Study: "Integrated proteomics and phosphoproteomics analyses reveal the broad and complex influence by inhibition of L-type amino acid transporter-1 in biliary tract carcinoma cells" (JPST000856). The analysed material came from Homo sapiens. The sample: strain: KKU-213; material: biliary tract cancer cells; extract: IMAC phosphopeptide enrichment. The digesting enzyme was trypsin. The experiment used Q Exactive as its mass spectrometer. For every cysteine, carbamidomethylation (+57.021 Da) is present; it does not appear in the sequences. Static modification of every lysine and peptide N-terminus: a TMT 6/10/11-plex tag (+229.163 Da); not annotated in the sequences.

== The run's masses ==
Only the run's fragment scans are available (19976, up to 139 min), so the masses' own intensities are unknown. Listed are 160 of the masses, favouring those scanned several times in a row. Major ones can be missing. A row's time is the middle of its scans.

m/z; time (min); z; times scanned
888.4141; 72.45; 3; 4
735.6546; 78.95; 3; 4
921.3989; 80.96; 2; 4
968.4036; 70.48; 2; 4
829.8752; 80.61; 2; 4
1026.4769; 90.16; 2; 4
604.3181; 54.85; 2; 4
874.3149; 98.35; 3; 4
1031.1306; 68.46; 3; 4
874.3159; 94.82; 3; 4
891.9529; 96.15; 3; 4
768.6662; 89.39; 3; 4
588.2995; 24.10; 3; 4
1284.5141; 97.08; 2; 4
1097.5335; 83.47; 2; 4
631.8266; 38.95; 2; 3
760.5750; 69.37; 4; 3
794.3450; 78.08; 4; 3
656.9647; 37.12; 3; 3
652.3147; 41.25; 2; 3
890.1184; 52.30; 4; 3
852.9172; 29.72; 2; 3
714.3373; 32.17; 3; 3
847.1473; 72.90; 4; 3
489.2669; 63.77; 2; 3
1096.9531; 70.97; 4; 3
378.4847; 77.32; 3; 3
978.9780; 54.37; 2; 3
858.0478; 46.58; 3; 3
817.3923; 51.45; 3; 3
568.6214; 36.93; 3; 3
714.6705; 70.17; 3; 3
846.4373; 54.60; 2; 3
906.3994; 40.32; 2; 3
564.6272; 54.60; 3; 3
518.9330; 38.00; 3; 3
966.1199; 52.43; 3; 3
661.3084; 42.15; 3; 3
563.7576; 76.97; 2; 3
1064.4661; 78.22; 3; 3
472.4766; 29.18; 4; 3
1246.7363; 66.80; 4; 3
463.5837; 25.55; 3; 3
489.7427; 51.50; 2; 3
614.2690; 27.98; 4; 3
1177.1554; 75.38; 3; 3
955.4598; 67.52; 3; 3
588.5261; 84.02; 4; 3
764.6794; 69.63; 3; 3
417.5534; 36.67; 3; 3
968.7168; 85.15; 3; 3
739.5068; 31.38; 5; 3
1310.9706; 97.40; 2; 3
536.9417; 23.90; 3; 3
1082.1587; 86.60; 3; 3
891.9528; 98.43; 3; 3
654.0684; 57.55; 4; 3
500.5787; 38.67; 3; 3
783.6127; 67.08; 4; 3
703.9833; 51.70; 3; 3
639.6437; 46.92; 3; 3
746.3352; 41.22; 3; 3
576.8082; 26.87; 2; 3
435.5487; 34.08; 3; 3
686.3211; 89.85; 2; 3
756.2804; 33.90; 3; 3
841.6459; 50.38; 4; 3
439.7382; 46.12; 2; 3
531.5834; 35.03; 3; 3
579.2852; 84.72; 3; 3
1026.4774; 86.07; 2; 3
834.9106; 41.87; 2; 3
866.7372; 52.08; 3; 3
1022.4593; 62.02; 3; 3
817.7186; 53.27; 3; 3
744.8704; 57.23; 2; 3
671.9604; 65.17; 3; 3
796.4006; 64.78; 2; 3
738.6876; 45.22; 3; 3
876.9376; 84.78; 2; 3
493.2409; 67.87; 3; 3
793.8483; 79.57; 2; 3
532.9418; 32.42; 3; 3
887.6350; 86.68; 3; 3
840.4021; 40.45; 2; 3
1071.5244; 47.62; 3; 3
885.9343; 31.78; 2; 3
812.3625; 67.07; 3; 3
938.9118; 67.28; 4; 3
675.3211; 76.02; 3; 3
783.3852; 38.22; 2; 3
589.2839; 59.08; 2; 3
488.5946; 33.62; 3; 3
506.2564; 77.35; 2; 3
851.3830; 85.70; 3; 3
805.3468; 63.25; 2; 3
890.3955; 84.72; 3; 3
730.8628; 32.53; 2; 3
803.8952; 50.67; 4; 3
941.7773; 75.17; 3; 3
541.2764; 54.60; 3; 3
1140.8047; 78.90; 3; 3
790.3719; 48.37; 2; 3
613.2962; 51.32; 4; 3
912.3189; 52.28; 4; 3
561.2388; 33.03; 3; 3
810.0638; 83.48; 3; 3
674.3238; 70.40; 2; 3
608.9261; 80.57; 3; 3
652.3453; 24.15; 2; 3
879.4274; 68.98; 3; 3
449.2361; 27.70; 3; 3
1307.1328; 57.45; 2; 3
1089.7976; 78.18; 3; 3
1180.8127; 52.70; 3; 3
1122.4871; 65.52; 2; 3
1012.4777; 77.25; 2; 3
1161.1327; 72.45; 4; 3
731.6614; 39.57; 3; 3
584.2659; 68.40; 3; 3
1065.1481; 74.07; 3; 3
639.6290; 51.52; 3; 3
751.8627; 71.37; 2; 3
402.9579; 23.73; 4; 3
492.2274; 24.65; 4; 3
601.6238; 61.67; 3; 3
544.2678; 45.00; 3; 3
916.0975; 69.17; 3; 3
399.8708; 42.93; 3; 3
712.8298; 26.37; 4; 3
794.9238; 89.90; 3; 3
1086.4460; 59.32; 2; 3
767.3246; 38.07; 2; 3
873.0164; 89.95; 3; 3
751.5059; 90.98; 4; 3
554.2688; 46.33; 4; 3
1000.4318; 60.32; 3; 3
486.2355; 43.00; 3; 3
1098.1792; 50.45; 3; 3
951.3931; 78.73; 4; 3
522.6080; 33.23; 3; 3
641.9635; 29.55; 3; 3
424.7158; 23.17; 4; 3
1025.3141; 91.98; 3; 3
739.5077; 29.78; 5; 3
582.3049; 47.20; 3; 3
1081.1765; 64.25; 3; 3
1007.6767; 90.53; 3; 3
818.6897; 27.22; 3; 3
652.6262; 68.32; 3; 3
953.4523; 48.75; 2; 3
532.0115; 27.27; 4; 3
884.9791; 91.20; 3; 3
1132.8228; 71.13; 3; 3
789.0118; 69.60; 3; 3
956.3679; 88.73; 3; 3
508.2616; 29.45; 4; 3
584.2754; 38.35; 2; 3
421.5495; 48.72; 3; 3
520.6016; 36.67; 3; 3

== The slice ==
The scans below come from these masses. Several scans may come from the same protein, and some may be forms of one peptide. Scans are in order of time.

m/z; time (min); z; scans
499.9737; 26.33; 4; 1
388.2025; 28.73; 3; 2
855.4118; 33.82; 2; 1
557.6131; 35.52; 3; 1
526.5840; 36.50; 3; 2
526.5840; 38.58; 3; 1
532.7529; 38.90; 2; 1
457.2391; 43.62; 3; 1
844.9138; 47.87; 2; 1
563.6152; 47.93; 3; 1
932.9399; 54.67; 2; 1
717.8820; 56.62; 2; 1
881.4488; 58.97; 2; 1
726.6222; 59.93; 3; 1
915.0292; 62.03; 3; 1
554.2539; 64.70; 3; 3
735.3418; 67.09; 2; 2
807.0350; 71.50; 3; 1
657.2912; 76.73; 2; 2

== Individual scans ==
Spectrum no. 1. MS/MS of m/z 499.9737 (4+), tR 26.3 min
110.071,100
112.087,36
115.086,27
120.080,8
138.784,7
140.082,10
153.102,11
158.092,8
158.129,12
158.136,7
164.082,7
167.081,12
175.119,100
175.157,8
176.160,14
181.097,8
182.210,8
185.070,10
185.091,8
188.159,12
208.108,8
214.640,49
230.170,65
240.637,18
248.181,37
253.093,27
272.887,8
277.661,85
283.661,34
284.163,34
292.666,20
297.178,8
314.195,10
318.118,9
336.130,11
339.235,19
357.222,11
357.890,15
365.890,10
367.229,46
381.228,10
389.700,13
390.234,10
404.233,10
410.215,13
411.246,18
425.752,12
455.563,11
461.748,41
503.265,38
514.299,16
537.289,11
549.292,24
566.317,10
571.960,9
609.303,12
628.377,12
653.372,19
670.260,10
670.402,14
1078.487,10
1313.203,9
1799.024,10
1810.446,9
Ranked matches:
1. HFRHDT[+79.9663]PDSS[+79.9663]PRR, 95%
Peak assignments:
110.071,100 immonium H
112.087,36 immonium R-NH3
115.086,27 unassigned
120.080,8 immonium F
138.784,7 unassigned
140.082,10 unassigned
153.102,11 unassigned
158.092,8 y1-NH3
158.129,12 unassigned
158.136,7 unassigned
164.082,7 unassigned
167.081,12 unassigned
175.119,100 y1
175.157,8 unassigned
176.160,14 unassigned
181.097,8 unassigned
182.210,8 unassigned
185.070,10 unassigned
185.091,8 unassigned
188.159,12 unassigned
208.108,8 unassigned
214.640,49 y3++
230.170,65 intact tag
240.637,18 unassigned
248.181,37 unassigned
253.093,27 HD internal
272.887,8 unassigned
277.661,85 unassigned
283.661,34 unassigned
284.163,34 unassigned
292.666,20 y5-H3PO4++
297.178,8 unassigned
314.195,10 y2-NH3
318.118,9 unassigned
336.130,11 unassigned
339.235,19 a1
357.222,11 unassigned
357.890,15 unassigned
365.890,10 unassigned
367.229,46 b1
381.228,10 unassigned
389.700,13 unassigned
390.234,10 unassigned
404.233,10 b4++
410.215,13 unassigned
411.246,18 y3-NH3
425.752,12 unassigned
455.563,11 unassigned
461.748,41 b5++
503.265,38 b6-H3PO4++
514.299,16 b2
537.289,11 unassigned
549.292,24 unassigned
566.317,10 unassigned
571.960,9 unassigned
609.303,12 b8-H3PO4++
628.377,12 unassigned
653.372,19 b3-NH3
670.260,10 unassigned
670.402,14 b3
1078.487,10 unassigned
1313.203,9 unassigned
1799.024,10 unassigned
1810.446,9 unassigned

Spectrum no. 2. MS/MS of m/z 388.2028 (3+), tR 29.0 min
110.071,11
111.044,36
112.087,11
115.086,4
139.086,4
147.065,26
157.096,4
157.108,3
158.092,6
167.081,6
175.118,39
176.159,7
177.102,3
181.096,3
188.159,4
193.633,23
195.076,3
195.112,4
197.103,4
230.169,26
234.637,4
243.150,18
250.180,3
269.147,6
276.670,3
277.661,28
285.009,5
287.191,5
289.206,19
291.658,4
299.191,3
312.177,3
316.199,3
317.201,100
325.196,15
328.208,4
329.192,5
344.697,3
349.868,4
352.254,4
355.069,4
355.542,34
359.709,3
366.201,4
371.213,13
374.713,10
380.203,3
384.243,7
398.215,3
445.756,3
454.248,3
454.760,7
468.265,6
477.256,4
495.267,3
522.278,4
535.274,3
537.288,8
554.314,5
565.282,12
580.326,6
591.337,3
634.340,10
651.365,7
Ranked matches:
1. SPPS[+79.9663]PGRR, 99%
Peak assignments:
110.071,11 unassigned
111.044,36 unassigned
112.087,11 immonium R-NH3
115.086,4 unassigned
139.086,4 unassigned
147.065,26 unassigned
157.096,4 unassigned
157.108,3 y1-H2O
158.092,6 y1-NH3
167.081,6 unassigned
175.118,39 y1
176.159,7 unassigned
177.102,3 unassigned
181.096,3 unassigned
188.159,4 unassigned
193.633,23 unassigned
195.076,3 unassigned
195.112,4 PP internal
197.103,4 unassigned
230.169,26 intact tag
234.637,4 y4-NH3++
243.150,18 y4++
250.180,3 unassigned
269.147,6 unassigned
276.670,3 unassigned
277.661,28 y5-H3PO4++
285.009,5 unassigned
287.191,5 unassigned
289.206,19 a1
291.658,4 unassigned
299.191,3 unassigned
312.177,3 unassigned
316.199,3 unassigned
317.201,100 b1
325.196,15 unassigned
328.208,4 unassigned
329.192,5 unassigned
344.697,3 unassigned
349.868,4 unassigned
352.254,4 unassigned
355.069,4 unassigned
355.542,34 parent-H3PO4+++
359.709,3 unassigned
366.201,4 unassigned
371.213,13 y3-NH3
374.713,10 y7-H3PO4++
380.203,3 unassigned
384.243,7 unassigned
398.215,3 unassigned
445.756,3 b7-H3PO4++
454.248,3 unassigned
454.760,7 unassigned
468.265,6 y4-NH3
477.256,4 unassigned
495.267,3 unassigned
522.278,4 unassigned
535.274,3 unassigned
537.288,8 unassigned
554.314,5 y5-H3PO4
565.282,12 unassigned
580.326,6 b4-H3PO4
591.337,3 unassigned
634.340,10 unassigned
651.365,7 y6-H3PO4

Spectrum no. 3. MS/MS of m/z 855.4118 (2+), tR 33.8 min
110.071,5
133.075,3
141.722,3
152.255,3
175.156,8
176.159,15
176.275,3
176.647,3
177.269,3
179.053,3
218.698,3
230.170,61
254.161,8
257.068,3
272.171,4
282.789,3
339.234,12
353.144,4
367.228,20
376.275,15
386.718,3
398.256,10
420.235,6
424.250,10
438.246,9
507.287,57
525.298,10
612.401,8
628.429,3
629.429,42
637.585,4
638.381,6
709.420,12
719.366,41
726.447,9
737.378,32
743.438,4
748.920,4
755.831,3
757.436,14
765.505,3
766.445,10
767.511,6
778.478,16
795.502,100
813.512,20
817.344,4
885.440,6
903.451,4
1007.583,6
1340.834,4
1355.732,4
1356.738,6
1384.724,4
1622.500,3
Ranked matches:
1. HGT[+79.9663]PDPS[+79.9663]PRK, 99%
Peak assignments:
110.071,5 immonium H
133.075,3 unassigned
141.722,3 unassigned
152.255,3 unassigned
175.156,8 unassigned
176.159,15 unassigned
176.275,3 unassigned
176.647,3 unassigned
177.269,3 unassigned
179.053,3 unassigned
218.698,3 unassigned
230.170,61 intact tag
254.161,8 PR internal
257.068,3 unassigned
272.171,4 unassigned
282.789,3 unassigned
339.234,12 a1
353.144,4 unassigned
367.228,20 b1
376.275,15 y1
386.718,3 unassigned
398.256,10 y5-H3PO4++
420.235,6 unassigned
424.250,10 b2
438.246,9 unassigned
507.287,57 b3-H3PO4
525.298,10 unassigned
612.401,8 y3-NH3
628.429,3 unassigned
629.429,42 y3
637.585,4 unassigned
638.381,6 unassigned
709.420,12 unassigned
719.366,41 b5-H3PO4
726.447,9 unassigned
737.378,32 unassigned
743.438,4 unassigned
748.920,4 unassigned
755.831,3 unassigned
757.436,14 unassigned
765.505,3 unassigned
766.445,10 unassigned
767.511,6 unassigned
778.478,16 unassigned
795.502,100 y5-H3PO4
813.512,20 unassigned
817.344,4 b5
885.440,6 unassigned
903.451,4 unassigned
1007.583,6 y7-H3PO4
1340.834,4 unassigned
1355.732,4 unassigned
1356.738,6 unassigned
1384.724,4 unassigned
1622.500,3 unassigned

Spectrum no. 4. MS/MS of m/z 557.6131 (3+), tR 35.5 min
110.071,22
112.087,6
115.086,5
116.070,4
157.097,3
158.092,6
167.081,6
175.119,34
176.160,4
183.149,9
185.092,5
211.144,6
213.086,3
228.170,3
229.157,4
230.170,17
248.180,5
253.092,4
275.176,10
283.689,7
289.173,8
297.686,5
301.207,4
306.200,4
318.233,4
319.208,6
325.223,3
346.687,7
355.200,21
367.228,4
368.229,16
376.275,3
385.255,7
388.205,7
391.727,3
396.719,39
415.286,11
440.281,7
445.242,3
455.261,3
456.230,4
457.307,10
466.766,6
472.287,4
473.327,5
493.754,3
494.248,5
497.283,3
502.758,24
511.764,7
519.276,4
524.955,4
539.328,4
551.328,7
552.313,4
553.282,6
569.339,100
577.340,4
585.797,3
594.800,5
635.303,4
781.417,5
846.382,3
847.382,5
Ranked matches:
1. ARHDT[+79.9663]PDPSPLR, 99%
Peak assignments:
110.071,22 immonium H
112.087,6 immonium R-NH3
115.086,5 unassigned
116.070,4 unassigned
157.097,3 PS-CO internal
158.092,6 y1-NH3
167.081,6 PS-H2O internal
175.119,34 y1
176.160,4 unassigned
183.149,9 PL-CO internal
185.092,5 PS internal
211.144,6 PL internal
213.086,3 PD internal
228.170,3 unassigned
229.157,4 b2++
230.170,17 intact tag
248.180,5 unassigned
253.092,4 HD internal
275.176,10 unassigned
283.689,7 unassigned
289.173,8 b3-NH3++
297.686,5 b3++
301.207,4 b1
306.200,4 unassigned
318.233,4 unassigned
319.208,6 unassigned
325.223,3 unassigned
346.687,7 b4-NH3++
355.200,21 b4++
367.228,4 unassigned
368.229,16 y3-NH3
376.275,3 unassigned
385.255,7 y3
388.205,7 unassigned
391.727,3 unassigned
396.719,39 b5-H3PO4++
415.286,11 unassigned
440.281,7 b2-NH3
445.242,3 b6-H3PO4++
455.261,3 y4-NH3
456.230,4 unassigned
457.307,10 b2
466.766,6 unassigned
472.287,4 y4
473.327,5 unassigned
493.754,3 unassigned
494.248,5 unassigned
497.283,3 unassigned
502.758,24 b7-H3PO4++
511.764,7 unassigned
519.276,4 unassigned
524.955,4 parent-H3PO4+++
539.328,4 unassigned
551.328,7 y5-H2O
552.313,4 y5-NH3
553.282,6 unassigned
569.339,100 y5
577.340,4 b3-NH3
585.797,3 unassigned
594.800,5 b9-H3PO4++
635.303,4 unassigned
781.417,5 y7
846.382,3 unassigned
847.382,5 unassigned

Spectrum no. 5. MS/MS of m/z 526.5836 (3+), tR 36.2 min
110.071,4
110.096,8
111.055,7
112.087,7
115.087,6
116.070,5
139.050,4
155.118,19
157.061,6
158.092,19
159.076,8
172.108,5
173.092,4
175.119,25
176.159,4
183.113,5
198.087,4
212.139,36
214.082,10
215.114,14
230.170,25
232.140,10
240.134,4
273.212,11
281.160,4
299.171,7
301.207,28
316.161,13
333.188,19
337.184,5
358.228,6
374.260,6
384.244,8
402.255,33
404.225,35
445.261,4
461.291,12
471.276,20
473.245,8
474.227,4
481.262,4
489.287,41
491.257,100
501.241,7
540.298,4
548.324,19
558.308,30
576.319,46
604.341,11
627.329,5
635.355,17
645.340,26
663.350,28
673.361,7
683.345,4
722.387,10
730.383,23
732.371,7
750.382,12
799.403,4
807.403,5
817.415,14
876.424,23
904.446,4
Ranked matches:
1. ATSSSSGS[+79.9663]LSATGR, 99%
Peak assignments:
110.071,4 unassigned
110.096,8 unassigned
111.055,7 unassigned
112.087,7 immonium R-NH3
115.087,6 unassigned
116.070,5 unassigned
139.050,4 unassigned
155.118,19 unassigned
157.061,6 unassigned
158.092,19 y1-NH3
159.076,8 SA internal
172.108,5 unassigned
173.092,4 AT internal
175.119,25 y1
176.159,4 unassigned
183.113,5 unassigned
198.087,4 unassigned
212.139,36 unassigned
214.082,10 unassigned
215.114,14 y2-NH3
230.170,25 intact tag
232.140,10 y2
240.134,4 unassigned
273.212,11 a1
281.160,4 unassigned
299.171,7 unassigned
301.207,28 b1
316.161,13 y3-NH3
333.188,19 y3
337.184,5 y7-H3PO4++
358.228,6 unassigned
374.260,6 a2
384.244,8 b2-H2O
402.255,33 b2
404.225,35 y4
445.261,4 unassigned
461.291,12 a3
471.276,20 b3-H2O
473.245,8 y5-H2O
474.227,4 y5-NH3
481.262,4 unassigned
489.287,41 b3
491.257,100 y5
501.241,7 unassigned
540.298,4 unassigned
548.324,19 a4
558.308,30 b4-H2O
576.319,46 b4
604.341,11 y6
627.329,5 unassigned
635.355,17 a5
645.340,26 b5-H2O
663.350,28 b5
673.361,7 y7-H3PO4
683.345,4 unassigned
722.387,10 a6
730.383,23 y8-H3PO4
732.371,7 b6-H2O
750.382,12 b6
799.403,4 unassigned
807.403,5 b7
817.415,14 y9-H3PO4
876.424,23 b8-H3PO4
904.446,4 y10-H3PO4

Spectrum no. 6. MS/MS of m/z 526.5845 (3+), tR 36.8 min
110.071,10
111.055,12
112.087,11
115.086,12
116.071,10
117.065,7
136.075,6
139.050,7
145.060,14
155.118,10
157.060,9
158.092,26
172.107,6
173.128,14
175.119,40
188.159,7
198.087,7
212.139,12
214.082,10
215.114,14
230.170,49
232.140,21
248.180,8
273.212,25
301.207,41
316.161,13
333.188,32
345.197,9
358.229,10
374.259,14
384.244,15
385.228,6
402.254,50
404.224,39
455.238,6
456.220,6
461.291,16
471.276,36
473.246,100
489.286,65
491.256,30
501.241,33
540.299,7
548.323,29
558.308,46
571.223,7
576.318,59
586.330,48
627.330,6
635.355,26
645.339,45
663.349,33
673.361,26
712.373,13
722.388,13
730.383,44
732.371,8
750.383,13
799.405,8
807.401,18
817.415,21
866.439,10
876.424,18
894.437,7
The same precursor as scan 5. A modification may sit on another residue here, which would move the fragments between the two sites. Shared peaks include scan 5's b4, b5, b6, b7, y1, y2, y3 and y4.
Ranked matches:
1. ATSSSSGSLS[+79.9663]ATGR, 99%
Peak assignments:
110.071,10 unassigned
111.055,12 unassigned
112.087,11 immonium R-NH3
115.086,12 unassigned
116.071,10 unassigned
117.065,7 SG-CO internal
136.075,6 unassigned
139.050,7 unassigned
145.060,14 SG internal
155.118,10 unassigned
157.060,9 unassigned
158.092,26 y1-NH3
172.107,6 unassigned
173.128,14 unassigned
175.119,40 y1
188.159,7 unassigned
198.087,7 unassigned
212.139,12 unassigned
214.082,10 unassigned
215.114,14 y2-NH3
230.170,49 intact tag
232.140,21 y2
248.180,8 unassigned
273.212,25 a1
301.207,41 b1
316.161,13 y3-NH3
333.188,32 y3
345.197,9 unassigned
358.229,10 unassigned
374.259,14 a2
384.244,15 b2-H2O
385.228,6 unassigned
402.254,50 b2
404.224,39 y4
455.238,6 unassigned
456.220,6 unassigned
461.291,16 a3
471.276,36 b3-H2O
473.246,100 y5-H3PO4
489.286,65 b3
491.256,30 unassigned
501.241,33 unassigned
540.299,7 unassigned
548.323,29 a4
558.308,46 b4-H2O
571.223,7 y5
576.318,59 b4
586.330,48 y6-H3PO4
627.330,6 unassigned
635.355,26 a5
645.339,45 b5-H2O
663.349,33 b5
673.361,26 y7-H3PO4
712.373,13 unassigned
722.388,13 a6
730.383,44 y8-H3PO4
732.371,8 b6-H2O
750.383,13 b6
799.405,8 unassigned
807.401,18 b7
817.415,21 y9-H3PO4
866.439,10 a8
876.424,18 b8-H2O
894.437,7 b8

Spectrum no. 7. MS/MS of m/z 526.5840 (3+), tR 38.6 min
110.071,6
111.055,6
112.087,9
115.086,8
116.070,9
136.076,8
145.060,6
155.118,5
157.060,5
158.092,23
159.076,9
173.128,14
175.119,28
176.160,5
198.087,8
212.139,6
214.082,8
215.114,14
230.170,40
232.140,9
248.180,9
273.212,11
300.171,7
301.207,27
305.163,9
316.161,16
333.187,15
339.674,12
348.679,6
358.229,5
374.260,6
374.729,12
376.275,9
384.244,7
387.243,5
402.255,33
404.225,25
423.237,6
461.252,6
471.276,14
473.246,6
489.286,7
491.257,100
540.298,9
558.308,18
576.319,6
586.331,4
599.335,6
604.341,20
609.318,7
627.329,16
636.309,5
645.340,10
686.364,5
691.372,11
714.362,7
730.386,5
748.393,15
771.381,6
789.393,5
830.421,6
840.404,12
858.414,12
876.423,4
Ranked matches:
1. ATSSS[+79.9663]SGSLSATGR, 45%
2. ATSSSS[+79.9663]GSLSATGR, 45%
3. ATSS[+79.9663]SSGSLSATGR, 5%
Peak assignments (first sequence):
110.071,6 unassigned
111.055,6 unassigned
112.087,9 immonium R-NH3
115.086,8 unassigned
116.070,9 unassigned
136.076,8 unassigned
145.060,6 SG internal
155.118,5 unassigned
157.060,5 unassigned
158.092,23 y1-NH3
159.076,9 SA internal
173.128,14 unassigned
175.119,28 y1
176.160,5 unassigned
198.087,8 unassigned
212.139,6 unassigned
214.082,8 unassigned
215.114,14 y2-NH3
230.170,40 intact tag
232.140,9 y2
248.180,9 unassigned
273.212,11 a1
300.171,7 unassigned
301.207,27 b1
305.163,9 unassigned
316.161,16 y3-NH3
333.187,15 y3
339.674,12 unassigned
348.679,6 unassigned
358.229,5 unassigned
374.260,6 a2
374.729,12 unassigned
376.275,9 unassigned
384.244,7 b2-H2O
387.243,5 unassigned
402.255,33 b2
404.225,25 y4
423.237,6 unassigned
461.252,6 unassigned
471.276,14 b3-H2O
473.246,6 y5-H2O
489.286,7 b3
491.257,100 y5
540.298,9 unassigned
558.308,18 b4-H2O
576.319,6 b4
586.331,4 y6-H2O
599.335,6 unassigned
604.341,20 y6
609.318,7 unassigned
627.329,16 unassigned
636.309,5 unassigned
645.340,10 b5-H3PO4
686.364,5 unassigned
691.372,11 y7
714.362,7 unassigned
730.386,5 y8-H2O
748.393,15 y8
771.381,6 unassigned
789.393,5 b7-H3PO4
830.421,6 unassigned
840.404,12 unassigned
858.414,12 unassigned
876.423,4 b8-H3PO4

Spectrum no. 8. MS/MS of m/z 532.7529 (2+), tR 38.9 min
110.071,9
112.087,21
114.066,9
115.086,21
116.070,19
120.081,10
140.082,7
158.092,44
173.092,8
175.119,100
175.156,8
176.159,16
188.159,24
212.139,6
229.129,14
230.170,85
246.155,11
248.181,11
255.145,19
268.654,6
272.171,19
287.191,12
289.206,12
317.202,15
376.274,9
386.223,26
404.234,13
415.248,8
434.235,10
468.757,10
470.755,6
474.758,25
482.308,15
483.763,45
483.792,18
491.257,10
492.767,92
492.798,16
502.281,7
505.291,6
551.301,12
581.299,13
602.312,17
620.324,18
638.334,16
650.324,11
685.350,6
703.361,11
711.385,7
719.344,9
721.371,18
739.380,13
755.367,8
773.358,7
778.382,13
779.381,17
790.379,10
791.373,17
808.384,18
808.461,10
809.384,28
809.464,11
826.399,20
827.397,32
Ranked matches:
1. SFSS[+79.9663]TAR, 35%
2. SFS[+79.9663]STAR, 20%
3. SFSST[+79.9663]AR, 20%
4. something else, 25%
Peak assignments (first sequence):
110.071,9 unassigned
112.087,21 immonium R-NH3
114.066,9 unassigned
115.086,21 unassigned
116.070,19 unassigned
120.081,10 immonium F
140.082,7 unassigned
158.092,44 y1-NH3
173.092,8 unassigned
175.119,100 y1
175.156,8 unassigned
176.159,16 unassigned
188.159,24 unassigned
212.139,6 unassigned
229.129,14 y2-NH3
230.170,85 intact tag
246.155,11 y2
248.181,11 unassigned
255.145,19 unassigned
268.654,6 unassigned
272.171,19 unassigned
287.191,12 unassigned
289.206,12 a1
317.202,15 b1
376.274,9 unassigned
386.223,26 unassigned
404.234,13 unassigned
415.248,8 unassigned
434.235,10 unassigned
468.757,10 unassigned
470.755,6 unassigned
474.758,25 unassigned
482.308,15 unassigned
483.763,45 parent-H3PO4++
483.792,18 unassigned
491.257,10 unassigned
492.767,92 unassigned
492.798,16 unassigned
502.281,7 unassigned
505.291,6 unassigned
551.301,12 b3
581.299,13 unassigned
602.312,17 unassigned
620.324,18 b4-H3PO4
638.334,16 unassigned
650.324,11 y6-H3PO4
685.350,6 unassigned
703.361,11 unassigned
711.385,7 unassigned
719.344,9 unassigned
721.371,18 b5-H3PO4
739.380,13 unassigned
755.367,8 unassigned
773.358,7 unassigned
778.382,13 unassigned
779.381,17 unassigned
790.379,10 unassigned
791.373,17 unassigned
808.384,18 unassigned
808.461,10 unassigned
809.384,28 unassigned
809.464,11 unassigned
826.399,20 unassigned
827.397,32 unassigned

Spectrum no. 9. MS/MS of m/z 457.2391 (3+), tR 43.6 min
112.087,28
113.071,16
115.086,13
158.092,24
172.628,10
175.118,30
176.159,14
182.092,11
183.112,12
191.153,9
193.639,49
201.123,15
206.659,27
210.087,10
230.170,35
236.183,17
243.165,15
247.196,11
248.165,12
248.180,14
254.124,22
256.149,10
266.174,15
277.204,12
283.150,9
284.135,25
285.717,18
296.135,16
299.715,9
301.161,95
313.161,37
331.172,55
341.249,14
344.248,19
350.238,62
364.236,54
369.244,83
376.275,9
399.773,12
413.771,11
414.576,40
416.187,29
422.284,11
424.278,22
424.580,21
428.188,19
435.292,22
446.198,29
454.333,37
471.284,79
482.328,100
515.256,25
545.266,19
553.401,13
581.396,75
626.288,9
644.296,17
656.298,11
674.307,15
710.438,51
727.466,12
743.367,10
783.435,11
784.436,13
Ranked matches:
1. RLVEVDSS[+79.9663]R, 75%
2. RLVEVDS[+79.9663]SR, 20%
Peak assignments (first sequence):
112.087,28 immonium R-NH3
113.071,16 unassigned
115.086,13 unassigned
158.092,24 y1-NH3
172.628,10 unassigned
175.118,30 y1
176.159,14 unassigned
182.092,11 unassigned
183.112,12 unassigned
191.153,9 unassigned
193.639,49 b1++
201.123,15 unassigned
206.659,27 unassigned
210.087,10 unassigned
230.170,35 intact tag
236.183,17 unassigned
243.165,15 unassigned
247.196,11 unassigned
248.165,12 unassigned
248.180,14 unassigned
254.124,22 unassigned
256.149,10 unassigned
266.174,15 unassigned
277.204,12 unassigned
283.150,9 unassigned
284.135,25 unassigned
285.717,18 unassigned
296.135,16 unassigned
299.715,9 b3++
301.161,95 unassigned
313.161,37 unassigned
331.172,55 y3-H3PO4
341.249,14 unassigned
344.248,19 unassigned
350.238,62 unassigned
364.236,54 b4++
369.244,83 unassigned
376.275,9 unassigned
399.773,12 unassigned
413.771,11 b5++
414.576,40 unassigned
416.187,29 unassigned
422.284,11 unassigned
424.278,22 unassigned
424.580,21 parent-H3PO4+++
428.188,19 unassigned
435.292,22 unassigned
446.198,29 y4-H3PO4
454.333,37 unassigned
471.284,79 b6++
482.328,100 b2-NH3
515.256,25 unassigned
545.266,19 y5-H3PO4
553.401,13 unassigned
581.396,75 b3-NH3
626.288,9 unassigned
644.296,17 unassigned
656.298,11 unassigned
674.307,15 y6-H3PO4
710.438,51 b4-NH3
727.466,12 b4
743.367,10 unassigned
783.435,11 unassigned
784.436,13 unassigned

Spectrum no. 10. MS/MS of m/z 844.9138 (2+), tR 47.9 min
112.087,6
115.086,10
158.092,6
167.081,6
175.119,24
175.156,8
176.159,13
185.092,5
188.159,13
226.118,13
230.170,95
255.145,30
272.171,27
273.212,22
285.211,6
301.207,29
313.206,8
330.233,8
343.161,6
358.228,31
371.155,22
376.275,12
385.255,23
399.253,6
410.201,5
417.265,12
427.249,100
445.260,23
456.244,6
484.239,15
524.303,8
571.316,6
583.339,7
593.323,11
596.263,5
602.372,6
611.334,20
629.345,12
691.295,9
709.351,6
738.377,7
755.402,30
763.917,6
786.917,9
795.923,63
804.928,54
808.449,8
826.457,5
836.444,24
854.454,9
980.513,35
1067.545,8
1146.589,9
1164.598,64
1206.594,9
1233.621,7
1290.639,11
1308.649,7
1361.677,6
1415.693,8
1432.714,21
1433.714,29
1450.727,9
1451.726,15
Ranked matches:
1. AGS[+79.9663]PSPQPSGELPR, 99%
Peak assignments:
112.087,6 immonium R-NH3
115.086,10 unassigned
158.092,6 y1-NH3
167.081,6 PS-H2O internal
175.119,24 y1
175.156,8 unassigned
176.159,13 unassigned
185.092,5 PS internal
188.159,13 unassigned
226.118,13 PQ internal
230.170,95 intact tag
255.145,30 y2-NH3
272.171,27 y2
273.212,22 a1
285.211,6 unassigned
301.207,29 b1
313.206,8 unassigned
330.233,8 a2
343.161,6 unassigned
358.228,31 b2
371.155,22 PSGE internal
376.275,12 unassigned
385.255,23 y3
399.253,6 unassigned
410.201,5 PSPQ internal
417.265,12 unassigned
427.249,100 b3-H3PO4
445.260,23 unassigned
456.244,6 unassigned
484.239,15 PSGEL internal
524.303,8 b4-H3PO4
571.316,6 y5
583.339,7 unassigned
593.323,11 unassigned
596.263,5 PQPSGE internal
602.372,6 unassigned
611.334,20 b5-H3PO4
629.345,12 unassigned
691.295,9 b5-H2O
709.351,6 unassigned
738.377,7 y7-NH3
755.402,30 y7
763.917,6 unassigned
786.917,9 unassigned
795.923,63 parent-H3PO4++
804.928,54 unassigned
808.449,8 unassigned
826.457,5 unassigned
836.444,24 b7-H3PO4
854.454,9 unassigned
980.513,35 y9
1067.545,8 y10
1146.589,9 y11-H2O
1164.598,64 y11
1206.594,9 b11-H3PO4
1233.621,7 y12-H3PO4
1290.639,11 y13-H3PO4
1308.649,7 unassigned
1361.677,6 unassigned
1415.693,8 unassigned
1432.714,21 unassigned
1433.714,29 unassigned
1450.727,9 unassigned
1451.726,15 unassigned

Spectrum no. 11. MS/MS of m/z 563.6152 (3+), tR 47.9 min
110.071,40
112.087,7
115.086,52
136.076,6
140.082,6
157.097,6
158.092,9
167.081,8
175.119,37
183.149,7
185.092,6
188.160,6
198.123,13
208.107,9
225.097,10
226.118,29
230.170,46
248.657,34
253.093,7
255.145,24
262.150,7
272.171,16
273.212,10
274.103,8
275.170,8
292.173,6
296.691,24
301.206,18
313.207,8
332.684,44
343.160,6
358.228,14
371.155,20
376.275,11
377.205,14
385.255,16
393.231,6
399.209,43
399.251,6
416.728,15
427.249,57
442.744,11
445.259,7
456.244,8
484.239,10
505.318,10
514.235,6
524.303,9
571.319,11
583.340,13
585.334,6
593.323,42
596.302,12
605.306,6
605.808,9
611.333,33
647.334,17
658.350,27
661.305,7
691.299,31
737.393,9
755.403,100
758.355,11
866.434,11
Same neutral mass as scan 10, in a different charge state and at about the same time. The peaks in common include scan 10's b1, b2, y1, y2, y3, y5 and y7.
Ranked matches:
1. AGS[+79.9663]PSPQPSGELPR, 65%
2. AGSPS[+79.9663]PQPSGELPR, 25%
Peak assignments (first sequence):
110.071,40 unassigned
112.087,7 immonium R-NH3
115.086,52 unassigned
136.076,6 unassigned
140.082,6 unassigned
157.097,6 unassigned
158.092,9 y1-NH3
167.081,8 unassigned
175.119,37 y1
183.149,7 unassigned
185.092,6 unassigned
188.160,6 unassigned
198.123,13 unassigned
208.107,9 unassigned
225.097,10 unassigned
226.118,29 unassigned
230.170,46 intact tag
248.657,34 unassigned
253.093,7 unassigned
255.145,24 y2-NH3
262.150,7 unassigned
272.171,16 y2
273.212,10 a1
274.103,8 SGE internal
275.170,8 unassigned
292.173,6 unassigned
296.691,24 unassigned
301.206,18 b1
313.207,8 unassigned
332.684,44 unassigned
343.160,6 unassigned
358.228,14 b2
371.155,20 PSGE internal
376.275,11 unassigned
377.205,14 unassigned
385.255,16 y3
393.231,6 unassigned
399.209,43 unassigned
399.251,6 unassigned
416.728,15 unassigned
427.249,57 b3-H3PO4
442.744,11 unassigned
445.259,7 unassigned
456.244,8 unassigned
484.239,10 PSGEL internal
505.318,10 unassigned
514.235,6 unassigned
524.303,9 b4-H3PO4
571.319,11 y5
583.340,13 unassigned
585.334,6 unassigned
593.323,42 unassigned
596.302,12 unassigned
605.306,6 unassigned
605.808,9 unassigned
611.333,33 b5-H3PO4
647.334,17 unassigned
658.350,27 y6
661.305,7 unassigned
691.299,31 b5-H2O
737.393,9 y7-H2O
755.403,100 y7
758.355,11 unassigned
866.434,11 y8-NH3

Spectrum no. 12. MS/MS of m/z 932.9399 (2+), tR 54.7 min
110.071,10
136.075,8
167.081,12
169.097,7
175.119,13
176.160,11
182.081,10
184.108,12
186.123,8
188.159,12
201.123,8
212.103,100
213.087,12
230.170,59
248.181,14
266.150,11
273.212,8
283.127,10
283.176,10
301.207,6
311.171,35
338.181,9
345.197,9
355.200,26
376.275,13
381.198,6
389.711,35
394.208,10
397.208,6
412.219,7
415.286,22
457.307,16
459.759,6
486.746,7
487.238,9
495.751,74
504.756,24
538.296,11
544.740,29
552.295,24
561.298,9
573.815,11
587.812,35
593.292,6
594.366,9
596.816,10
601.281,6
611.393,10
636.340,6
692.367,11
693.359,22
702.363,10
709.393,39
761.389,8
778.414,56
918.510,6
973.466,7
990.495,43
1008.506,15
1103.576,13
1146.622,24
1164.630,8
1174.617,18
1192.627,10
Ranked matches:
1. ARHDS[+79.9663]PDLAPNVTY, 99%
Peak assignments:
110.071,10 immonium H
136.075,8 immonium Y
167.081,12 unassigned
169.097,7 AP internal
175.119,13 unassigned
176.160,11 unassigned
182.081,10 y1
184.108,12 PN-CO internal
186.123,8 unassigned
188.159,12 unassigned
201.123,8 VT internal
212.103,100 PN internal
213.087,12 PD internal
230.170,59 intact tag
248.181,14 unassigned
266.150,11 unassigned
273.212,8 a1
283.127,10 y2
283.176,10 unassigned
301.207,6 b1
311.171,35 PNV internal
338.181,9 unassigned
345.197,9 unassigned
355.200,26 unassigned
376.275,13 unassigned
381.198,6 unassigned
389.711,35 unassigned
394.208,10 unassigned
397.208,6 PDLA internal
412.219,7 PNVT internal
415.286,22 unassigned
457.307,16 b2
459.759,6 unassigned
486.746,7 unassigned
487.238,9 unassigned
495.751,74 b7-H3PO4++
504.756,24 unassigned
538.296,11 unassigned
544.740,29 b7++
552.295,24 b8-H3PO4++
561.298,9 unassigned
573.815,11 unassigned
587.812,35 b9-H3PO4++
593.292,6 y5
594.366,9 b3
596.816,10 unassigned
601.281,6 b8++
611.393,10 unassigned
636.340,6 b10-H3PO4++
692.367,11 b4-NH3
693.359,22 b11-H3PO4++
702.363,10 unassigned
709.393,39 b4
761.389,8 unassigned
778.414,56 b5-H3PO4
918.510,6 unassigned
973.466,7 unassigned
990.495,43 b7-H3PO4
1008.506,15 unassigned
1103.576,13 b8-H3PO4
1146.622,24 unassigned
1164.630,8 unassigned
1174.617,18 b9-H3PO4
1192.627,10 unassigned

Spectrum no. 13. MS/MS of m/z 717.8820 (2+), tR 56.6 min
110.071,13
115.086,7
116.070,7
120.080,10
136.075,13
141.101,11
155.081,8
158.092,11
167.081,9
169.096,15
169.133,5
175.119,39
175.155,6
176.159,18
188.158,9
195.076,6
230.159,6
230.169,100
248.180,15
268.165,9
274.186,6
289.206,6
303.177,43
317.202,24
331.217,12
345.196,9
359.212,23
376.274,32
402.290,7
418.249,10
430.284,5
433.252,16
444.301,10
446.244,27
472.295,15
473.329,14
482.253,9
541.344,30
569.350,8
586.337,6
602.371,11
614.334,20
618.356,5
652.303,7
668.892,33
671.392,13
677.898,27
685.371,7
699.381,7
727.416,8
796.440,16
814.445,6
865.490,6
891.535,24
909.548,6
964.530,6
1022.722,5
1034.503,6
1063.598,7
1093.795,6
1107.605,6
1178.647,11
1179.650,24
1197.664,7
Ranked matches:
1. SEPALS[+79.9663]PAVVR, 99%
Peak assignments:
110.071,13 unassigned
115.086,7 unassigned
116.070,7 unassigned
120.080,10 unassigned
136.075,13 unassigned
141.101,11 unassigned
155.081,8 unassigned
158.092,11 y1-NH3
167.081,9 unassigned
169.096,15 unassigned
169.133,5 unassigned
175.119,39 y1
175.155,6 unassigned
176.159,18 unassigned
188.158,9 unassigned
195.076,6 unassigned
230.159,6 unassigned
230.169,100 intact tag
248.180,15 unassigned
268.165,9 PAV internal
274.186,6 y2
289.206,6 a1
303.177,43 unassigned
317.202,24 b1
331.217,12 unassigned
345.196,9 unassigned
359.212,23 unassigned
376.274,32 unassigned
402.290,7 unassigned
418.249,10 a2
430.284,5 unassigned
433.252,16 unassigned
444.301,10 unassigned
446.244,27 b2
472.295,15 unassigned
473.329,14 unassigned
482.253,9 unassigned
541.344,30 y5
569.350,8 unassigned
586.337,6 a4
602.371,11 unassigned
614.334,20 b4
618.356,5 unassigned
652.303,7 unassigned
668.892,33 parent-H3PO4++
671.392,13 unassigned
677.898,27 unassigned
685.371,7 unassigned
699.381,7 unassigned
727.416,8 b5
796.440,16 b6-H3PO4
814.445,6 unassigned
865.490,6 unassigned
891.535,24 y9-H3PO4
909.548,6 unassigned
964.530,6 b8-H3PO4
1022.722,5 unassigned
1034.503,6 unassigned
1063.598,7 b9-H3PO4
1093.795,6 unassigned
1107.605,6 unassigned
1178.647,11 unassigned
1179.650,24 unassigned
1197.664,7 unassigned

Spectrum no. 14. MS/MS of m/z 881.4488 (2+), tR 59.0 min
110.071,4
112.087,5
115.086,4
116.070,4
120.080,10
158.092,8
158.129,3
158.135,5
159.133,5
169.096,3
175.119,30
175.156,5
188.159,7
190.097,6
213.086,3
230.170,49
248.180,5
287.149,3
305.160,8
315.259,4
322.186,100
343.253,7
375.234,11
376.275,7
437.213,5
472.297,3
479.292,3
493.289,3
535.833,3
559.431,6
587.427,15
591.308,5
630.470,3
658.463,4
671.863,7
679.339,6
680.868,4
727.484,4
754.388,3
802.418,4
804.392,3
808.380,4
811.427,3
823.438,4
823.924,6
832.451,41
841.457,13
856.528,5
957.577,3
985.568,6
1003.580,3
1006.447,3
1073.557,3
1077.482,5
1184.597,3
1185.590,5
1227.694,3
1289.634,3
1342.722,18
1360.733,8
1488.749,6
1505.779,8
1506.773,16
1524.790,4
Ranked matches:
1. KAS[+79.9663]EEIEDFR, 99%
Peak assignments:
110.071,4 unassigned
112.087,5 immonium R-NH3
115.086,4 unassigned
116.070,4 unassigned
120.080,10 immonium F
158.092,8 y1-NH3
158.129,3 unassigned
158.135,5 unassigned
159.133,5 unassigned
169.096,3 unassigned
175.119,30 y1
175.156,5 unassigned
188.159,7 unassigned
190.097,6 unassigned
213.086,3 unassigned
230.170,49 intact tag
248.180,5 unassigned
287.149,3 unassigned
305.160,8 y2-NH3
315.259,4 unassigned
322.186,100 y2
343.253,7 unassigned
375.234,11 unassigned
376.275,7 unassigned
437.213,5 y3
472.297,3 unassigned
479.292,3 unassigned
493.289,3 b5-H3PO4++
535.833,3 unassigned
559.431,6 a1
587.427,15 b1
591.308,5 unassigned
630.470,3 a2
658.463,4 b2
671.863,7 b8-H3PO4++
679.339,6 y5
680.868,4 unassigned
727.484,4 b3-H3PO4
754.388,3 unassigned
802.418,4 unassigned
804.392,3 unassigned
808.380,4 y6
811.427,3 unassigned
823.438,4 unassigned
823.924,6 unassigned
832.451,41 parent-H3PO4++
841.457,13 unassigned
856.528,5 b4-H3PO4
957.577,3 unassigned
985.568,6 b5-H3PO4
1003.580,3 unassigned
1006.447,3 y8-H3PO4
1073.557,3 unassigned
1077.482,5 y9-H3PO4
1184.597,3 unassigned
1185.590,5 unassigned
1227.694,3 b7-H3PO4
1289.634,3 unassigned
1342.722,18 b8-H3PO4
1360.733,8 unassigned
1488.749,6 unassigned
1505.779,8 unassigned
1506.773,16 unassigned
1524.790,4 unassigned

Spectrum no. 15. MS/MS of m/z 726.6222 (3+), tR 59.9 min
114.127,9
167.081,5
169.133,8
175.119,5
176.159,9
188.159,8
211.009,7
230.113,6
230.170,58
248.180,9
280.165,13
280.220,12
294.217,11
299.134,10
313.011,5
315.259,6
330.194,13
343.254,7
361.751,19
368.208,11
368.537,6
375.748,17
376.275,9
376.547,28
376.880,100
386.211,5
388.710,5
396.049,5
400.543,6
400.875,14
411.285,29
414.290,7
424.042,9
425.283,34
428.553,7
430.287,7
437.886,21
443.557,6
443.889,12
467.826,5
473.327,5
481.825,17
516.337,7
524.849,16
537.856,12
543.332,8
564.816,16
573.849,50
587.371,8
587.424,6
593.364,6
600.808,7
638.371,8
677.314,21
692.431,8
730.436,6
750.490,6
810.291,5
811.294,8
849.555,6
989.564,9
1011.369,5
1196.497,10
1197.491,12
Ranked matches: unidentified

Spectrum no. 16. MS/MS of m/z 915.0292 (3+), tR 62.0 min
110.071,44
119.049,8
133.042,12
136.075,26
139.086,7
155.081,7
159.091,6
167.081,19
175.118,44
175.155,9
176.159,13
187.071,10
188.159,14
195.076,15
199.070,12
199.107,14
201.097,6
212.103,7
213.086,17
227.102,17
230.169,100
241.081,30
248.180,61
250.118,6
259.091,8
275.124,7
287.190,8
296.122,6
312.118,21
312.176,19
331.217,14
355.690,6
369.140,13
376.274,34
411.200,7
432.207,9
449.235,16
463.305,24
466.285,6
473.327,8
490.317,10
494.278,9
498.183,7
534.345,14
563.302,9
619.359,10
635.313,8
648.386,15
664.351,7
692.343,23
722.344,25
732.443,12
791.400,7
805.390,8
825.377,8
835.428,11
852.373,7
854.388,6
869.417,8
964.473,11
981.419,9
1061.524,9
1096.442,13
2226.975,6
Ranked matches:
1. TYS[+79.9663]ECEDGTY[+79.9663]SPEISWHHR, 45%
2. TYS[+79.9663]ECEDGTYS[+79.9663]PEISWHHR, 40%
3. TYS[+79.9663]ECEDGT[+79.9663]YSPEISWHHR, 15%
Peak assignments (first sequence):
110.071,44 immonium H
119.049,8 unassigned
133.042,12 immonium C(cam)
136.075,26 immonium Y
139.086,7 unassigned
155.081,7 unassigned
159.091,6 immonium W
167.081,19 unassigned
175.118,44 y1
175.155,9 unassigned
176.159,13 unassigned
187.071,10 unassigned
188.159,14 unassigned
195.076,15 unassigned
199.070,12 unassigned
199.107,14 unassigned
201.097,6 unassigned
212.103,7 unassigned
213.086,17 unassigned
227.102,17 unassigned
230.169,100 intact tag
241.081,30 unassigned
248.180,61 unassigned
250.118,6 unassigned
259.091,8 unassigned
275.124,7 unassigned
287.190,8 unassigned
296.122,6 unassigned
312.118,21 unassigned
312.176,19 y2
331.217,14 b1
355.690,6 unassigned
369.140,13 unassigned
376.274,34 unassigned
411.200,7 unassigned
432.207,9 y3-NH3
449.235,16 y3
463.305,24 unassigned
466.285,6 a2
473.327,8 unassigned
490.317,10 unassigned
494.278,9 b2
498.183,7 unassigned
534.345,14 unassigned
563.302,9 b3-H3PO4
619.359,10 unassigned
635.313,8 y4
648.386,15 unassigned
664.351,7 unassigned
692.343,23 b4-H3PO4
722.344,25 y5
732.443,12 unassigned
791.400,7 unassigned
805.390,8 unassigned
825.377,8 unassigned
835.428,11 y6
852.373,7 b5-H3PO4
854.388,6 unassigned
869.417,8 unassigned
964.473,11 y7
981.419,9 b6-H3PO4
1061.524,9 y8
1096.442,13 b7-H3PO4
2226.975,6 unassigned

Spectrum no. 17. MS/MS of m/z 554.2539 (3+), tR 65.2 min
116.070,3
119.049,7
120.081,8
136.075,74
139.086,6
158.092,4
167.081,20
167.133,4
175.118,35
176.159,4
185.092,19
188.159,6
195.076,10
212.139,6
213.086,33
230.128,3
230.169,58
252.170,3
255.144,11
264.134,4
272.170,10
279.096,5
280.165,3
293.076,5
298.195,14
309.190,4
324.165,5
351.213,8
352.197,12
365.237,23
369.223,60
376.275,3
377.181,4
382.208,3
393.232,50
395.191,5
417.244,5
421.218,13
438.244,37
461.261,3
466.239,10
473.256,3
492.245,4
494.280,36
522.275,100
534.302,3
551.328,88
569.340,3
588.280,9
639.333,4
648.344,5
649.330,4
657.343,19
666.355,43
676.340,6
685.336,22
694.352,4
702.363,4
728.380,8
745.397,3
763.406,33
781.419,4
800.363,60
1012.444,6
Ranked matches:
1. YEYDPDIS[+79.9663]PPR, 99%
Peak assignments:
116.070,3 unassigned
119.049,7 unassigned
120.081,8 unassigned
136.075,74 immonium Y
139.086,6 unassigned
158.092,4 y1-NH3
167.081,20 unassigned
167.133,4 unassigned
175.118,35 y1
176.159,4 unassigned
185.092,19 DP-CO internal
188.159,6 unassigned
195.076,10 unassigned
212.139,6 unassigned
213.086,33 DP internal
230.128,3 unassigned
230.169,58 intact tag
252.170,3 unassigned
255.144,11 y2-NH3
264.134,4 unassigned
272.170,10 y2
279.096,5 YD internal
280.165,3 unassigned
293.076,5 unassigned
298.195,14 unassigned
309.190,4 unassigned
324.165,5 unassigned
351.213,8 y3-H2O
352.197,12 y3-NH3
365.237,23 a1
369.223,60 y3
376.275,3 unassigned
377.181,4 unassigned
382.208,3 y7-H3PO4++
393.232,50 b1
395.191,5 unassigned
417.244,5 unassigned
421.218,13 unassigned
438.244,37 y4-H3PO4
461.261,3 unassigned
466.239,10 unassigned
473.256,3 unassigned
492.245,4 unassigned
494.280,36 a2
522.275,100 b2
534.302,3 unassigned
551.328,88 y5-H3PO4
569.340,3 unassigned
588.280,9 unassigned
639.333,4 unassigned
648.344,5 unassigned
649.330,4 unassigned
657.343,19 a3
666.355,43 y6-H3PO4
676.340,6 unassigned
685.336,22 b3
694.352,4 unassigned
702.363,4 unassigned
728.380,8 unassigned
745.397,3 unassigned
763.406,33 y7-H3PO4
781.419,4 unassigned
800.363,60 b4
1012.444,6 b6

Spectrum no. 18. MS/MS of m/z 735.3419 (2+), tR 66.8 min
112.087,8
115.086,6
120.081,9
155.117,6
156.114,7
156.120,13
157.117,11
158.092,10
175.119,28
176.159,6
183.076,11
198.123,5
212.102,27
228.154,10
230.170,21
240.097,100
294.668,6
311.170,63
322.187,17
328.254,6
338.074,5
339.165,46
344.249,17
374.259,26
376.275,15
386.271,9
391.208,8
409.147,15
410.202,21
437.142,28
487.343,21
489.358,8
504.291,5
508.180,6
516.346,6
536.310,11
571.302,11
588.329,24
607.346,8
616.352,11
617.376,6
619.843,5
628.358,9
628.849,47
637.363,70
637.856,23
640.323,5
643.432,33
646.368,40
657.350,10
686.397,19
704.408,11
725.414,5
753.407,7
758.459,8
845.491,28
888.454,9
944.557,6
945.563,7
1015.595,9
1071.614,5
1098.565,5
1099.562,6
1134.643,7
Ranked matches:
1. RSDS[+79.9663]LLS[+79.9663]FR, 90%
Peak assignments:
112.087,8 immonium R-NH3
115.086,6 unassigned
120.081,9 immonium F
155.117,6 unassigned
156.114,7 unassigned
156.120,13 unassigned
157.117,11 unassigned
158.092,10 y1-NH3
175.119,28 y1
176.159,6 unassigned
183.076,11 unassigned
198.123,5 unassigned
212.102,27 unassigned
228.154,10 unassigned
230.170,21 intact tag
240.097,100 unassigned
294.668,6 unassigned
311.170,63 unassigned
322.187,17 y2
328.254,6 unassigned
338.074,5 unassigned
339.165,46 unassigned
344.249,17 unassigned
374.259,26 unassigned
376.275,15 unassigned
386.271,9 b1
391.208,8 y3-H3PO4
409.147,15 unassigned
410.202,21 unassigned
437.142,28 unassigned
487.343,21 unassigned
489.358,8 unassigned
504.291,5 y4-H3PO4
508.180,6 unassigned
516.346,6 unassigned
536.310,11 unassigned
571.302,11 b3-NH3
588.329,24 b3
607.346,8 unassigned
616.352,11 unassigned
617.376,6 y5-H3PO4
619.843,5 unassigned
628.358,9 unassigned
628.849,47 unassigned
637.363,70 unassigned
637.856,23 unassigned
640.323,5 unassigned
643.432,33 unassigned
646.368,40 unassigned
657.350,10 b4-H3PO4
686.397,19 unassigned
704.408,11 unassigned
725.414,5 unassigned
753.407,7 unassigned
758.459,8 unassigned
845.491,28 unassigned
888.454,9 unassigned
944.557,6 unassigned
945.563,7 unassigned
1015.595,9 unassigned
1071.614,5 unassigned
1098.565,5 unassigned
1099.562,6 unassigned
1134.643,7 unassigned

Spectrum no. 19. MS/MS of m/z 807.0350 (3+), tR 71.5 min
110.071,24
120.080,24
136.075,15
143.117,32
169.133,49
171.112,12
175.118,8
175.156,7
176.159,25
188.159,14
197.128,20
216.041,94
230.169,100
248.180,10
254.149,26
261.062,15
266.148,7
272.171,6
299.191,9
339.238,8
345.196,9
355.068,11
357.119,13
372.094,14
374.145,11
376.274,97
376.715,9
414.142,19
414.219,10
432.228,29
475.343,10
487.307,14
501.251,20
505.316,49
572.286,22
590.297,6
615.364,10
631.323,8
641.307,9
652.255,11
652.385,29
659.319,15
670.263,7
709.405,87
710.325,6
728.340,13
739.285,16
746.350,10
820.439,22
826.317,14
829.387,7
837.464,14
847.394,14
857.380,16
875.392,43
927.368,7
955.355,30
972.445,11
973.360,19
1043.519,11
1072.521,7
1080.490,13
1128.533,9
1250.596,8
Ranked matches:
1. SDS[+79.9663]ASSEPVGIY[+79.9663]QGFEK, 80%
2. S[+79.9663]DSASSEPVGIY[+79.9663]QGFEK, 15%
Peak assignments (first sequence):
110.071,24 unassigned
120.080,24 immonium F
136.075,15 immonium Y
143.117,32 GI-CO internal
169.133,49 PV-CO internal
171.112,12 GI internal
175.118,8 unassigned
175.156,7 unassigned
176.159,25 unassigned
188.159,14 unassigned
197.128,20 PV internal
216.041,94 immonium Y(ph)
230.169,100 intact tag
248.180,10 unassigned
254.149,26 PVG internal
261.062,15 unassigned
266.148,7 unassigned
272.171,6 unassigned
299.191,9 unassigned
339.238,8 unassigned
345.196,9 unassigned
355.068,11 unassigned
357.119,13 IY[+79.9663] internal
372.094,14 Y[+79.9663]Q internal
374.145,11 unassigned
376.274,97 y1
376.715,9 unassigned
414.142,19 GIY[+79.9663] internal
414.219,10 b2-H2O
432.228,29 b2
475.343,10 unassigned
487.307,14 y2-H2O
501.251,20 b3-H3PO4
505.316,49 y2
572.286,22 b4-H3PO4
590.297,6 unassigned
615.364,10 unassigned
631.323,8 unassigned
641.307,9 unassigned
652.255,11 b4-H2O
652.385,29 y3
659.319,15 b5-H3PO4
670.263,7 b4
709.405,87 y4
710.325,6 unassigned
728.340,13 unassigned
739.285,16 b5-H2O
746.350,10 b6-H3PO4
820.439,22 y5-NH3
826.317,14 b6-H2O
829.387,7 unassigned
837.464,14 y5
847.394,14 unassigned
857.380,16 unassigned
875.392,43 b7-H3PO4
927.368,7 unassigned
955.355,30 b7-H2O
972.445,11 b8-H3PO4
973.360,19 b7
1043.519,11 unassigned
1072.521,7 unassigned
1080.490,13 y6
1128.533,9 b10-H3PO4
1250.596,8 y8

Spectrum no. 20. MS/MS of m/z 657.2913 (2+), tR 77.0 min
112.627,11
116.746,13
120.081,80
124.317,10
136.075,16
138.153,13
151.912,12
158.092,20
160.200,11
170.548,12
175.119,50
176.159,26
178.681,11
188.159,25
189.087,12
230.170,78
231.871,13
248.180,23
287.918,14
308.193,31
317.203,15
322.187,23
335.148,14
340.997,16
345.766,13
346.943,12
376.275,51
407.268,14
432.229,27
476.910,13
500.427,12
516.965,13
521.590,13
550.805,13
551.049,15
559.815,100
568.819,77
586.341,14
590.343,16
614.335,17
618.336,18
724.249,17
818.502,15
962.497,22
Against scan 18, this peptide measures about 156.10 Da lighter. Shared peaks include scan 18's y1 and y2. Shifted by that mass: that scan's b3 to 432.229 (b2 here).
Ranked matches:
1. SDS[+79.9663]LLS[+79.9663]FR, 98%
Peak assignments:
112.627,11 unassigned
116.746,13 unassigned
120.081,80 immonium F
124.317,10 unassigned
136.075,16 unassigned
138.153,13 unassigned
151.912,12 unassigned
158.092,20 y1-NH3
160.200,11 unassigned
170.548,12 unassigned
175.119,50 y1
176.159,26 unassigned
178.681,11 unassigned
188.159,25 unassigned
189.087,12 unassigned
230.170,78 intact tag
231.871,13 unassigned
248.180,23 unassigned
287.918,14 unassigned
308.193,31 unassigned
317.203,15 b1
322.187,23 y2
335.148,14 unassigned
340.997,16 unassigned
345.766,13 unassigned
346.943,12 unassigned
376.275,51 unassigned
407.268,14 unassigned
432.229,27 b2
476.910,13 unassigned
500.427,12 unassigned
516.965,13 unassigned
521.590,13 unassigned
550.805,13 unassigned
551.049,15 unassigned
559.815,100 unassigned
568.819,77 unassigned
586.341,14 unassigned
590.343,16 unassigned
614.335,17 b4-H3PO4
618.336,18 unassigned
724.249,17 unassigned
818.502,15 unassigned
962.497,22 unassigned

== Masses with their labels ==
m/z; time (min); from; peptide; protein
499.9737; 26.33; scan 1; HFRHDT[+79.9663]PDSS[+79.9663]PRR; BUD13
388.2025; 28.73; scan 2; SPPS[+79.9663]PGRR; LMNB2
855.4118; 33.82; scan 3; HGT[+79.9663]PDPS[+79.9663]PRK; BUD13
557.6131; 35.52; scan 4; ARHDT[+79.9663]PDPSPLR; BUD13
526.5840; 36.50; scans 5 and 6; ATSSSSGS[+79.9663]LSATGR; LMNB2
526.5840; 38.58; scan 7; ATSSS[+79.9663]SGSLSATGR (site uncertain); LMNB2
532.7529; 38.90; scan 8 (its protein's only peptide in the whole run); SFSS[+79.9663]TAR (only a guess); COX7A1, if the peptide is right (rests on one peptide)
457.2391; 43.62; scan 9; RLVEVDSS[+79.9663]R (site uncertain); LMNB2
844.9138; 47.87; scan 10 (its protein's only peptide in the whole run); AGS[+79.9663]PSPQPSGELPR; ARHGAP45 (rests on one peptide)
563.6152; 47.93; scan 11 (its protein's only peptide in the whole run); AGS[+79.9663]PSPQPSGELPR (site uncertain); ARHGAP45 (rests on one peptide)
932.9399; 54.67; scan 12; ARHDS[+79.9663]PDLAPNVTY; BUD13
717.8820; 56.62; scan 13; SEPALS[+79.9663]PAVVR; BCAR3
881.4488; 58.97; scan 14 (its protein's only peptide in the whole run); KAS[+79.9663]EEIEDFR; IFT43 (rests on one peptide)
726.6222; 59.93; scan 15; no label; -
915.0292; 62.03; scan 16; TYS[+79.9663]ECEDGTY[+79.9663]SPEISWHHR (site uncertain); PTDSS1
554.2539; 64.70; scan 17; YEYDPDIS[+79.9663]PPR; BUD13
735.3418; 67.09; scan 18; RSDS[+79.9663]LLS[+79.9663]FR; CDC42EP1
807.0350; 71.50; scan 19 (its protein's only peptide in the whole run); SDS[+79.9663]ASSEPVGIY[+79.9663]QGFEK (site uncertain); PRKCD (rests on one peptide)
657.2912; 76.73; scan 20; SDS[+79.9663]LLS[+79.9663]FR; CDC42EP1

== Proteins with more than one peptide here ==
- Scans 1, 3, 4, 12 and 17: 5 peptides of BUD13 homolog (BUD13, Q9BRD0). These scans cover residues 118-130, 133-142, 155-166, 267-280 and 318-328 of its 619 residues.
- Scans 2, 5, 6, 7 and 9: 3 peptides of Lamin-B2 (LMNB2, Q03252). These scans cover residues 2-9, 240-248 and 417-430 of its 620 residues.
- Scans 18 and 20: 2 peptides of Cdc42 effector protein 1 (CDC42EP1, Q00587). These scans cover residues 189-197 of its 391 residues.